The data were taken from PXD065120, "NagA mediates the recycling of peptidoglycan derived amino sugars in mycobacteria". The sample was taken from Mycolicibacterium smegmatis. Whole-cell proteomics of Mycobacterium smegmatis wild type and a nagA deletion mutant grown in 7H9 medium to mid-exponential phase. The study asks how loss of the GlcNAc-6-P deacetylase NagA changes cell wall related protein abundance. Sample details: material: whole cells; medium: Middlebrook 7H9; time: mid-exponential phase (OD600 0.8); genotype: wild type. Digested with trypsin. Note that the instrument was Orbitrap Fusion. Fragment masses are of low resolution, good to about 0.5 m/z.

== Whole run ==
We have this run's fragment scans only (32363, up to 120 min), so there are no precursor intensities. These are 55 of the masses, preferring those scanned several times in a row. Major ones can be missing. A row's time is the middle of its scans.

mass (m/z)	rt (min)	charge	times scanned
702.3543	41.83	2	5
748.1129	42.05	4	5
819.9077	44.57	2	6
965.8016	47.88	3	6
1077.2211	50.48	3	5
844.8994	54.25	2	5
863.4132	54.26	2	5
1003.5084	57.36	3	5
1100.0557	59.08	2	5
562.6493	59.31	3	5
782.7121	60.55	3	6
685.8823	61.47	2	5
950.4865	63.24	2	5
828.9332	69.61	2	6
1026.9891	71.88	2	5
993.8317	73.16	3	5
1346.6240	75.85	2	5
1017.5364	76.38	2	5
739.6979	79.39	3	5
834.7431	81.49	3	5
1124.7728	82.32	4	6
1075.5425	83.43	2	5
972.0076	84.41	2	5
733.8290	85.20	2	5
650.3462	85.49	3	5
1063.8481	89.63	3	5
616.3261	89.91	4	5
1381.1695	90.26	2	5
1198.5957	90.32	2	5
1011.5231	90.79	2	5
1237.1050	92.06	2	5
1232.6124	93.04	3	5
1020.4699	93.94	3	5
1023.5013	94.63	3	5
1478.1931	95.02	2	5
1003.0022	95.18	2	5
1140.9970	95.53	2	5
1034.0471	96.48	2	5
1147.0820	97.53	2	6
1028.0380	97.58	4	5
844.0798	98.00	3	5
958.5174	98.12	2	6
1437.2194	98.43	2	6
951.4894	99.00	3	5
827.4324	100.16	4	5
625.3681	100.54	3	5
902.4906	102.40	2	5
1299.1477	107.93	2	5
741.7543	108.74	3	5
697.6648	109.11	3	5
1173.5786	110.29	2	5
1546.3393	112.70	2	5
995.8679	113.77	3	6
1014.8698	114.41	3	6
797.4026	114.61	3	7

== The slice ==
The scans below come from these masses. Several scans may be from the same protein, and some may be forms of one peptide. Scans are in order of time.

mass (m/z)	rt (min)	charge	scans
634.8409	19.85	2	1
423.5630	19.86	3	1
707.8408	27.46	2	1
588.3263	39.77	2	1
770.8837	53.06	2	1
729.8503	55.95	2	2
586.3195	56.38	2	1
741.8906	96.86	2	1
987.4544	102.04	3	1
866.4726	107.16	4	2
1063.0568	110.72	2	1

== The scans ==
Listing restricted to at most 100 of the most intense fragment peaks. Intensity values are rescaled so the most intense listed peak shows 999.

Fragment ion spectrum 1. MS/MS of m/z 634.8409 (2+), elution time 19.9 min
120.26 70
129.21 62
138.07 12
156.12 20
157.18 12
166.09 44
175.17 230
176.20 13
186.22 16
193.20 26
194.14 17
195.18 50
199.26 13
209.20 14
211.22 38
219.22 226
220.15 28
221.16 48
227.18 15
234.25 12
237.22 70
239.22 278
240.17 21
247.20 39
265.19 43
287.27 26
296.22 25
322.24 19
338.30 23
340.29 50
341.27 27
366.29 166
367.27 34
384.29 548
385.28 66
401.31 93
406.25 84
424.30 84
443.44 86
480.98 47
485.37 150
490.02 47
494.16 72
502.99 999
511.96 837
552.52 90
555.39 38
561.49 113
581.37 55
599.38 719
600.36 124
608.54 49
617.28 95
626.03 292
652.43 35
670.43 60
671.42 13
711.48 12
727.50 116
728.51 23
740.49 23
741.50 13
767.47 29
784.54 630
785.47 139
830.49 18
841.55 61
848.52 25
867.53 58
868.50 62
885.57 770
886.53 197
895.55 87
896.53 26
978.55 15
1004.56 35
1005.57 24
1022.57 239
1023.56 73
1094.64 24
Ions assigned: y(1) at 175.17, a(2) at 219.22, b(2) at 247.20, y(2)-NH3 at 287.27, b(3)-H2O at 366.29, b(3) at 384.29, b(3) M+1 at 385.28, y(3) at 401.31, y(8)^2 at 443.44, b(4) at 485.37, y(9)-H2O^2 at 502.99, y(9)^2 at 511.96, y(10)-H2O^2 at 552.52, y(10)^2 at 561.49, y(5)-H2O at 581.37, y(5) at 599.38, y(5) M+1 at 600.36, prec-H2O^2 at 626.03, b(6)-H2O at 652.43, b(6) at 670.43, b(6) M+1 at 671.42, y(6) at 727.50, y(6) M+1 at 728.51, y(7) at 784.54, y(7) M+1 at 785.47, y(8)-H2O at 867.53, y(8) at 885.57, y(8) M+1 at 886.53, y(9)-H2O at 1004.56, y(9) at 1022.57, y(9) M+1 at 1023.56, b(10) at 1094.64
Sequence: FVHTGKPTPER
Estimated probability: 99%
From: Acyl-CoA synthase (MSMEG_5114, A0R2H4)

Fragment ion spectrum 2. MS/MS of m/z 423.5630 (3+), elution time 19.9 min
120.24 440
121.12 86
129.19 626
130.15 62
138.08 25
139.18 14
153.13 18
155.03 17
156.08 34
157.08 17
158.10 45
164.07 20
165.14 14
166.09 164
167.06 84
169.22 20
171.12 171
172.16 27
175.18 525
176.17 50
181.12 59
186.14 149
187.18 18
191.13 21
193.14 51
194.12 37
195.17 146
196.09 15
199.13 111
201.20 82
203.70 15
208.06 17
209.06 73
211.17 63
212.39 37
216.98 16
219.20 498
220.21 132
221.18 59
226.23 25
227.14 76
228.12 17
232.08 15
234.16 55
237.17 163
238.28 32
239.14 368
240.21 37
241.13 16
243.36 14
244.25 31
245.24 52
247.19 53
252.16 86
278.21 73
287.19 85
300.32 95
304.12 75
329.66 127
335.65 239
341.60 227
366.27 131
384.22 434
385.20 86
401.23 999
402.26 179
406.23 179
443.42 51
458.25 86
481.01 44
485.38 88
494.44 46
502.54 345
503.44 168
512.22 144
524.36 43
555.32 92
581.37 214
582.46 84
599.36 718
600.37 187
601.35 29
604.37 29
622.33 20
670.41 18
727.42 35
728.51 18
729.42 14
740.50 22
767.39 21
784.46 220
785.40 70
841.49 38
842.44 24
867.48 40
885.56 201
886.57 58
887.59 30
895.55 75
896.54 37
The same neutral mass as scan 1, at another charge and at about the same time. Recurring here: that scan's y(1), y(3), y(5), y(6), y(7), y(8), y(8)^2 and y(9)^2.
Ions assigned: imm. F at 120.24, y(1)-NH3 at 158.10, y(1) at 175.18, y(3)^2 at 201.20, a(2) at 219.20, b(2) at 247.19, y(2)-NH3 at 287.19, y(5)^2 at 300.32, y(2) at 304.12, y(9)^3 at 341.60, b(3)-H2O at 366.27, b(3) or b(7)^2 at 384.22, y(3) at 401.23, y(3) M+1 at 402.26, y(8)^2 at 443.42, b(4) at 485.38, y(9)^2 at 512.22, y(5)-H2O at 581.37, y(5)-H2O M+1 at 582.46, y(5) at 599.36, y(5) M+1 at 600.37, b(6) at 670.41, y(6) at 727.42, y(6) M+1 at 728.51, y(7) at 784.46, y(7) M+1 at 785.40, y(8)-H2O at 867.48, y(8) at 885.56, y(8) M+1 at 886.57
Sequence: FVHTGKPTPER
Estimated probability: 99%
From: Acyl-CoA synthase (MSMEG_5114, A0R2H4)

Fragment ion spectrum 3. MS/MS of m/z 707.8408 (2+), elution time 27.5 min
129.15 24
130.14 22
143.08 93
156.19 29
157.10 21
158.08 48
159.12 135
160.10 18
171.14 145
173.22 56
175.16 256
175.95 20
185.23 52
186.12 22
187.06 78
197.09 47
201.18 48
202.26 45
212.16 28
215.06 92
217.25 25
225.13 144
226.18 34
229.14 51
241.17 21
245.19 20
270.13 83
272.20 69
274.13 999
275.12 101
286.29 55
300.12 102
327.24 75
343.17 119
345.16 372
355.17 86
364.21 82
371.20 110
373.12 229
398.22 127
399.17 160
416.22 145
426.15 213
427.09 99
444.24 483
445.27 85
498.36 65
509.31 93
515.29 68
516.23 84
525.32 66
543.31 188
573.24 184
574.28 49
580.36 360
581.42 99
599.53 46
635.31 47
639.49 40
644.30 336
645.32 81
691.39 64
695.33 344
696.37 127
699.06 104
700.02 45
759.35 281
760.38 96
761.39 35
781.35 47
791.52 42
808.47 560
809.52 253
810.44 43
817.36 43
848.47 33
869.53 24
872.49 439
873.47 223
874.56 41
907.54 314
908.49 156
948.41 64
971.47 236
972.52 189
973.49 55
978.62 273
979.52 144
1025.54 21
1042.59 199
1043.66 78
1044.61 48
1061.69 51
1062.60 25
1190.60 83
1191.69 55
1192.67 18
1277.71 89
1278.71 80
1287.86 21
Ions assigned: y(1)-NH3 at 158.08, b(2) at 159.12, y(1) at 175.16, b(3) at 274.13, a(4) at 345.16, b(4)-H2O at 355.17, y(7)-H2O^2 at 371.20, b(4) at 373.12, a(5) at 416.22, b(5)-H2O at 426.15, b(5) at 444.24, b(5) M+1 at 445.27, a(6) at 515.29, y(4) at 516.23, b(6)-H2O at 525.32, b(6) at 543.31, y(5) at 573.24, y(5) M+1 at 574.28, y(6) at 644.30, y(6) M+1 at 645.32, prec-H2O^2 at 699.06, y(7) at 759.35, y(7) M+1 at 760.38, y(8) at 872.49, y(8) M+1 at 873.47, y(9) at 971.47, y(10)-NH3 at 1025.54, y(10) at 1042.59, y(10) M+1 at 1043.66
Sequence: TGDVAVIDAGGM[+15.9949]HR
Estimated probability: 99%
From: Acyl-CoA synthase (MSMEG_5114, A0R2H4)

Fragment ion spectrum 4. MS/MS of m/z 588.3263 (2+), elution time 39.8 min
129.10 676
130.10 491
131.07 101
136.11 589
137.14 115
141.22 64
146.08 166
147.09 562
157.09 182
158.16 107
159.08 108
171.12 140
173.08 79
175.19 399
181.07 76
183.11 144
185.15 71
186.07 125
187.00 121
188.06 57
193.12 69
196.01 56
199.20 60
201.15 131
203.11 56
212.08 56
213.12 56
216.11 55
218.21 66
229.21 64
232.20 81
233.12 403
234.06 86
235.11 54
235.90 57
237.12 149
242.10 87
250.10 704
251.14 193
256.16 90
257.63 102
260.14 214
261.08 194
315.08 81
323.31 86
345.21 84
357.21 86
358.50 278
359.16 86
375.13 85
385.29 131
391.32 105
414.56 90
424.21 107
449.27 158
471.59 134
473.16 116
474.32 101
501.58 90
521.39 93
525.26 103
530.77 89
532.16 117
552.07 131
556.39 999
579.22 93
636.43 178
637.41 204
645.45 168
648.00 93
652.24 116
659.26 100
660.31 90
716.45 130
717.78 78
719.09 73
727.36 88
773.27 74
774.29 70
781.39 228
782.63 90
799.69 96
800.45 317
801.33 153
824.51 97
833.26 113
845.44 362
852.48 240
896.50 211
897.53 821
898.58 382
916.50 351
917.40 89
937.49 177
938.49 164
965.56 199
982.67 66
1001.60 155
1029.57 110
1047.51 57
Ions assigned: a(1) or y(1)-H2O at 129.10, y(1) at 147.09, a(2) or y(2)-H2O at 242.10, y(2) at 260.14, a(3) at 357.21, b(3) at 385.29, b(4) at 532.16, prec-H2O^2 at 579.22, b(5) at 645.45, b(6) at 716.45, y(7)-H2O at 773.27, b(7) at 845.44, b(8) at 916.50, b(8) M+1 at 917.40, b(9) at 1029.57
Sequence: RLDM[+15.9949]LAEAIK
Estimated probability: 99%
From: Dehydrogenase (MSMEG_1794, A0QTC7)

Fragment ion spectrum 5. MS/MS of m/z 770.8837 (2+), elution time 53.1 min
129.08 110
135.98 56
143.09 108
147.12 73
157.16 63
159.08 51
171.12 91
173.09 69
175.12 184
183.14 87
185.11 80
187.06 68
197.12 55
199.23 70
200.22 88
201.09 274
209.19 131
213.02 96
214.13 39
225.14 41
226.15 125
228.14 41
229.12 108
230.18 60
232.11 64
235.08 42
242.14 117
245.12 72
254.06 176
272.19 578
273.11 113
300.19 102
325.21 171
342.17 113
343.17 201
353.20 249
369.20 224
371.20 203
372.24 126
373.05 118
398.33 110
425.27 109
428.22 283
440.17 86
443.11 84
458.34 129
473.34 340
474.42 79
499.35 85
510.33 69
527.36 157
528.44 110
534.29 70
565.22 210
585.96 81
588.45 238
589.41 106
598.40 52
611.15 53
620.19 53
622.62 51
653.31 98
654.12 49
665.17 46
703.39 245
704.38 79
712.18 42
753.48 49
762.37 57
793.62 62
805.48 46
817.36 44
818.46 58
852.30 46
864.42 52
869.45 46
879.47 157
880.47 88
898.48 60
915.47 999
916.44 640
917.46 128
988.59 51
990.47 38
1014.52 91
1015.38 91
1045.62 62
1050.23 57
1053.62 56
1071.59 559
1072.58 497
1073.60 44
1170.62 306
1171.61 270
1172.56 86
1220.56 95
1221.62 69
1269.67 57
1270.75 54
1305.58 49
Ions assigned: y(1)-H2O at 157.16, a(2) at 173.09, y(1) at 175.12, b(2)-H2O at 183.14, b(2) at 201.09, b(3) at 272.19, y(3)-H2O at 342.17, a(4) or y(3)-NH3 at 343.17, b(4)-H2O at 353.20, b(4) at 371.20, y(8)^2 at 458.34, y(4) at 473.34, y(4) M+1 at 474.42, a(6) at 499.35, b(6)-NH3 at 510.33, b(6) at 527.36, y(11)^2 at 585.96, y(5) at 588.45, y(5) M+1 at 589.41, a(7) at 598.40, y(6) at 703.39, y(6) M+1 at 704.38, y(7) at 818.46, y(8)-NH3 at 898.48, y(8) at 915.47, y(8) M+1 at 916.44, y(9) at 1014.52, y(10)-H2O at 1053.62, y(10) at 1071.59, y(11) at 1170.62, y(11) M+1 at 1171.61, b(13)-H2O at 1220.56, b(13)-H2O M+1 at 1221.62, y(12) at 1269.67, y(12) M+1 at 1270.75
Sequence: EAAVVGVPDDDLGQR
Estimated probability: 99%
From: Acyl-CoA synthase (MSMEG_5114, A0R2H4)

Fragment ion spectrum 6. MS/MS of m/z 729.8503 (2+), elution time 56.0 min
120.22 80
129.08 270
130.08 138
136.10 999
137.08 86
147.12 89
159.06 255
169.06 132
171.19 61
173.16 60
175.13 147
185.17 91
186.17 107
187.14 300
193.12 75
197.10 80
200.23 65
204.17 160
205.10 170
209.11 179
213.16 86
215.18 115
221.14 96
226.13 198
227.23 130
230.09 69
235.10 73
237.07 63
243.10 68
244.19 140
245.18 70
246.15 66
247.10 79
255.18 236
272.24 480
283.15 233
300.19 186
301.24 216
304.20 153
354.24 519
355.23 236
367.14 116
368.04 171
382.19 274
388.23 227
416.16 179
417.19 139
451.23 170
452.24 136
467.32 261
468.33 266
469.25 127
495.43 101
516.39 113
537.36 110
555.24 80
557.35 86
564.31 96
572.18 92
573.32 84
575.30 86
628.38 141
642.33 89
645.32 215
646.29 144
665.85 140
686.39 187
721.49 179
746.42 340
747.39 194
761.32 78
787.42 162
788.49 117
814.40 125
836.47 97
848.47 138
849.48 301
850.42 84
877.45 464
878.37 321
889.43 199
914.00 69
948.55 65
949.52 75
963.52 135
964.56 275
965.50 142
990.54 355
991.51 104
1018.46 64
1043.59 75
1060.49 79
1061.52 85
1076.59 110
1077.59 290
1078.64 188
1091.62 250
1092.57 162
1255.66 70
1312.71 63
Ions assigned: y(1)-H2O at 129.08, imm. Y at 136.10, y(1) at 147.12, b(2)-H2O at 187.14, b(2) at 205.10, y(2) at 244.19, y(3) at 301.24, y(4) at 388.23, b(4)-H2O at 451.23, b(4) at 469.25, y(5) at 516.39, b(5)-H2O at 564.31, y(6) at 645.32, y(7) at 746.42, y(7) M+1 at 747.39, b(7) at 814.40, y(8) at 877.45, y(8) M+1 at 878.37, y(9) at 990.54, y(9) M+1 at 991.51, a(9) at 1043.59, y(10) at 1091.62, y(10) M+1 at 1092.57, b(12) at 1312.71
Sequence: FGYTLMTEQSGPK
Estimated probability: 99%
From: Dehydrogenase (MSMEG_1794, A0QTC7)

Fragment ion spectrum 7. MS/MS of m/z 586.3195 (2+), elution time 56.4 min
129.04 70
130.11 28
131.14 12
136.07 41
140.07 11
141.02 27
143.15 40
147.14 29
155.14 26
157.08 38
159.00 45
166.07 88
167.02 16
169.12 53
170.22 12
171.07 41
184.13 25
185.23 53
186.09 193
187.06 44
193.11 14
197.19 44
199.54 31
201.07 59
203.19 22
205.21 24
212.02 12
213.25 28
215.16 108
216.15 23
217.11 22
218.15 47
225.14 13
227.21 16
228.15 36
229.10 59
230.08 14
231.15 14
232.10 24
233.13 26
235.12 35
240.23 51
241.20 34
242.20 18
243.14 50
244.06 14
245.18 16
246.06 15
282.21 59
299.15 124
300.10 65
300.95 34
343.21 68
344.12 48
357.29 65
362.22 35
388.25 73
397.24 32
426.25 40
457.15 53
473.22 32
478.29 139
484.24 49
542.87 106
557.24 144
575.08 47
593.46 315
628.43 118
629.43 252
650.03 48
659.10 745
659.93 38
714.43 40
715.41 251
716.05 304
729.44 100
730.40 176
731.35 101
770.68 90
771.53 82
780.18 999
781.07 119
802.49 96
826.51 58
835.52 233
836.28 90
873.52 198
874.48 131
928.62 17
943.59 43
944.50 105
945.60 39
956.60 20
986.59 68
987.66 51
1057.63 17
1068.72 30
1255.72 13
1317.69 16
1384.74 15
Ions assigned: y(1)-H2O at 129.04, y(1) at 147.14, b(2)-NH3 at 169.12, b(2) at 186.09, y(2)-NH3 at 201.07, y(2) at 218.15, b(3)-NH3 at 282.21, b(3) at 299.15, y(4) at 388.25, y(7)-NH3 at 714.43, y(7) at 731.35, y(8) at 802.49, y(9) at 873.52, y(9) M+1 at 874.48, y(10) at 986.59, y(10) M+1 at 987.66
Sequence: NAIAADIDGLAK
Estimated probability: 90%
From: Acyl-CoA synthase (MSMEG_5114, A0R2H4)

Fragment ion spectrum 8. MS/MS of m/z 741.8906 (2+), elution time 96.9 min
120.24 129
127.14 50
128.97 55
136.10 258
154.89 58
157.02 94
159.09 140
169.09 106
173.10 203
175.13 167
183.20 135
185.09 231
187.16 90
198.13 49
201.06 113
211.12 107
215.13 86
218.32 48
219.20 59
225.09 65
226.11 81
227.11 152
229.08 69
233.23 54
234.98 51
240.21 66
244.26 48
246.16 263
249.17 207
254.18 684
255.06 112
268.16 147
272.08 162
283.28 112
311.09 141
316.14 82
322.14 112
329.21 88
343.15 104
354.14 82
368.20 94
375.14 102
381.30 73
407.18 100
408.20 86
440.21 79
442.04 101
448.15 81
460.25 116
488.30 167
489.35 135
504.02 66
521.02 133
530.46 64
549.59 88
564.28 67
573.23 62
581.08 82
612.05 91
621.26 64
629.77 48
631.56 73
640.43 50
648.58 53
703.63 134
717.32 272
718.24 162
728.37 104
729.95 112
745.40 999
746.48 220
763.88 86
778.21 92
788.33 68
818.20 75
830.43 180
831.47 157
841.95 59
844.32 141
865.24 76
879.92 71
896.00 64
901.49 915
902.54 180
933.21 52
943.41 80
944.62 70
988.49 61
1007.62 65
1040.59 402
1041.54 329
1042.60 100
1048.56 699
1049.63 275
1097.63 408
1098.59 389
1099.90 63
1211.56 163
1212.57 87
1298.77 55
Ions assigned: imm. Y at 136.10, y(1)-H2O at 157.02, y(1) at 175.13, b(3)-H2O at 254.18, b(3) at 272.08, a(4) at 407.18, y(3) at 448.15, b(5)-H2O at 564.28, b(6)-H2O at 621.26, y(6)-NH3 at 728.37, y(6) at 745.40, y(6) M+1 at 746.48, y(8) at 901.49, y(8) M+1 at 902.54, a(10) at 1007.62, y(9) at 1048.56, y(9) M+1 at 1049.63, y(10) at 1211.56, y(10) M+1 at 1212.57
Sequence: GTLYFGVPTVWSR
Estimated probability: 99%
From: Acyl-CoA synthase (MSMEG_5114, A0R2H4)

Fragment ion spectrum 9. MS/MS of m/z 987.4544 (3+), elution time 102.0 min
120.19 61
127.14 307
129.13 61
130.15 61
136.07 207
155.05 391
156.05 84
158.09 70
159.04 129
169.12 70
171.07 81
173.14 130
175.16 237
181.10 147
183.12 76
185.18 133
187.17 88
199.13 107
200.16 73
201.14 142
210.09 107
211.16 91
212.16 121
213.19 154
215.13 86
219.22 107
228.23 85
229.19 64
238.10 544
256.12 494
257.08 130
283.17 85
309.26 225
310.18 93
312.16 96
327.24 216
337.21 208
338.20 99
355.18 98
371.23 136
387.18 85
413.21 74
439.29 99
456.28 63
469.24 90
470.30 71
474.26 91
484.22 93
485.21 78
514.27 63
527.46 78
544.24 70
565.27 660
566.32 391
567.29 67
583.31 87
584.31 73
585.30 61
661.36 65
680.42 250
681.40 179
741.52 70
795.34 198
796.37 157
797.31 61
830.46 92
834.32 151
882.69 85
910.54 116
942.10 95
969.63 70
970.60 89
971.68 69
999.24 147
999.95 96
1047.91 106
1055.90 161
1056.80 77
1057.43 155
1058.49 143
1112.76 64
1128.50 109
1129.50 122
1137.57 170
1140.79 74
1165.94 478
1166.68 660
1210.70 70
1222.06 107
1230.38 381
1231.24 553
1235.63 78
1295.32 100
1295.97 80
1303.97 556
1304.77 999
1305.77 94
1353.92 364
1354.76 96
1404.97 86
Ions assigned: imm. F at 120.19, a(2) at 127.14, imm. Y at 136.07, b(2) at 155.05, y(1)-NH3 at 158.09, imm. W at 159.04, y(1) at 175.16, a(3) at 228.23, b(3)-H2O at 238.10, b(3) at 256.12, y(4)^2 at 283.17, a(4) at 327.24, b(4)-H2O at 337.21, b(4) at 355.18, a(5) at 474.26, b(5)-H2O at 484.22, y(4) at 565.27, y(5) at 680.42, y(6) at 795.34, y(16)^2 at 942.10, y(17)^2 at 999.24, y(8) at 1057.43, y(9) at 1128.50, y(20)^2 at 1165.94, y(21)^2 at 1230.38, y(22)^2 at 1303.97
Sequence: GPTVFEGYLNRPEATAEAFDDDGWFR
Estimated probability: 99%
From: Acyl-CoA synthase (MSMEG_5114, A0R2H4)

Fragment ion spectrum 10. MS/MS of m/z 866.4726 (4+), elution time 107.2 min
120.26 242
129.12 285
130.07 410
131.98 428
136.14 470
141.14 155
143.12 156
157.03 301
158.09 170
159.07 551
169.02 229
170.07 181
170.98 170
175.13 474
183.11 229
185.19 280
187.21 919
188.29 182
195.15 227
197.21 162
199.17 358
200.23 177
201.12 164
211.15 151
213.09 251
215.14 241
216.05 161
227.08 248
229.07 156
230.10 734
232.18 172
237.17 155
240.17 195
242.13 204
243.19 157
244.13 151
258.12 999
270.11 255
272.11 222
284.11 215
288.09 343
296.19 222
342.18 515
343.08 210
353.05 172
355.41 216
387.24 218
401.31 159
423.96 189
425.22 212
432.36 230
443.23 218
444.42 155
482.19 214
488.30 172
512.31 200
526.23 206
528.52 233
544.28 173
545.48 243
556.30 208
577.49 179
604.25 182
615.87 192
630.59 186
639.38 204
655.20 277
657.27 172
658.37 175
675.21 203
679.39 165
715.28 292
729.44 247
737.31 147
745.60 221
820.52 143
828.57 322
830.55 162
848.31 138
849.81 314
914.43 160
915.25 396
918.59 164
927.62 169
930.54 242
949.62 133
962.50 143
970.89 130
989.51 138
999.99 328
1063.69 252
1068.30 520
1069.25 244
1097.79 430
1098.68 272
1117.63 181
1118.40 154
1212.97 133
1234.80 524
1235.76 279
Ions assigned: y(1)-H2O at 157.03, imm. W at 159.07, y(1) at 175.13, a(2) at 230.10, b(2)-H2O at 240.17, b(2) at 258.12, y(2) at 288.09, b(3) at 387.24, y(4) at 432.36, y(5) at 545.48, y(6) at 658.37, y(8) at 828.57, b(16)-H2O^2 or y(17)^2 at 914.43, y(9) at 927.62, y(19)^2 at 999.99, y(20)^2 at 1068.30, y(11) at 1097.79, y(11) M+1 at 1098.68, y(21)^2 at 1117.63, y(12) at 1234.80, y(12) M+1 at 1235.76
Sequence: AWEWTPEDTLVHGLPLFHVHGLVLGLIGSLR
Estimated probability: 99%
From: Acyl-CoA synthase (MSMEG_5114, A0R2H4)

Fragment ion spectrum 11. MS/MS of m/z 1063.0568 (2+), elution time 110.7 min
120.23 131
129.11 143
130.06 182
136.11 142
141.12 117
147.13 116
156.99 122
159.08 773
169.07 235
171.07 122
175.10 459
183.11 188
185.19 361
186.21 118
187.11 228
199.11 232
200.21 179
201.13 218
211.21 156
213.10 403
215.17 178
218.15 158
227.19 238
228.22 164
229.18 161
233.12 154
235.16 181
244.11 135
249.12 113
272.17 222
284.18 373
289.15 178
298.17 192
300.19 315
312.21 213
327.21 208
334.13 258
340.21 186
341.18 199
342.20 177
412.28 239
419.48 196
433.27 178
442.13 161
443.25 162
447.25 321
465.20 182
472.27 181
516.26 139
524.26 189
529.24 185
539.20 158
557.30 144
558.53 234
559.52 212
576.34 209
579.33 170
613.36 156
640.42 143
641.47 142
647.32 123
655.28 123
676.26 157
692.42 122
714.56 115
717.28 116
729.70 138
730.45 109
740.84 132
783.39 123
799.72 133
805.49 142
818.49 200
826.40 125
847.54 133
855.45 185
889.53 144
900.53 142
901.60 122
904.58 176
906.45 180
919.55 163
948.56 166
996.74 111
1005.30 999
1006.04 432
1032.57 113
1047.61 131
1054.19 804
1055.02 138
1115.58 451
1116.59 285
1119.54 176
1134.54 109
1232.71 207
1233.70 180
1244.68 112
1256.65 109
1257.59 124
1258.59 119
Ions assigned: imm. F at 120.23, y(1)-H2O at 129.11, y(1)-NH3 at 130.06, imm. Y at 136.11, y(1) at 147.13, a(2) at 185.19, y(2)-NH3 at 201.13, b(2) at 213.10, y(2) at 218.15, b(3) at 284.18, y(3)-NH3 at 300.19, b(4) at 447.25, y(5) at 579.33, y(6) at 692.42, y(7) at 805.49, y(8)-NH3 at 889.53, y(8) at 906.45, prec-H2O^2 at 1054.19
Sequence: IVAYVVGDAESDTLIDFVAK
Estimated probability: 99%
From: Acyl-CoA synthase (MSMEG_5114, A0R2H4)

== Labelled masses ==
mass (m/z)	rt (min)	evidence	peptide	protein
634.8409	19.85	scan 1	FVHTGKPTPER	Acyl-CoA synthase (A0R2H4)
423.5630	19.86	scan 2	FVHTGKPTPER	Acyl-CoA synthase (A0R2H4)
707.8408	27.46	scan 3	TGDVAVIDAGGM[+15.9949]HR	Acyl-CoA synthase (A0R2H4)
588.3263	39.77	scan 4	RLDM[+15.9949]LAEAIK	Dehydrogenase (A0QTC7)
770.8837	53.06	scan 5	EAAVVGVPDDDLGQR	Acyl-CoA synthase (A0R2H4)
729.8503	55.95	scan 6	FGYTLMTEQSGPK	Dehydrogenase (A0QTC7)
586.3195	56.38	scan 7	NAIAADIDGLAK	Acyl-CoA synthase (A0R2H4)
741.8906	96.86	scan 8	GTLYFGVPTVWSR	Acyl-CoA synthase (A0R2H4)
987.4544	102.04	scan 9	GPTVFEGYLNRPEATAEAFDDDGWFR	Acyl-CoA synthase (A0R2H4)
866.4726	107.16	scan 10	AWEWTPEDTLVHGLPLFHVHGLVLGLIGSLR	Acyl-CoA synthase (A0R2H4)
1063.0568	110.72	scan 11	IVAYVVGDAESDTLIDFVAK	Acyl-CoA synthase (A0R2H4)

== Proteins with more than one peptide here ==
- Scans 1, 2, 3, 5, 7, 8, 9, 10 and 11: 8 peptides of Acyl-CoA synthase (MSMEG_5114, A0R2H4). These scans cover residues 153-195, 200-210, 216-228, 327-366 and 400-434 of its 468 residues.
- Scans 4 and 6: 2 peptides of Dehydrogenase (MSMEG_1794, A0QTC7). These scans cover residues 11-23 and 131-140 of its 335 residues.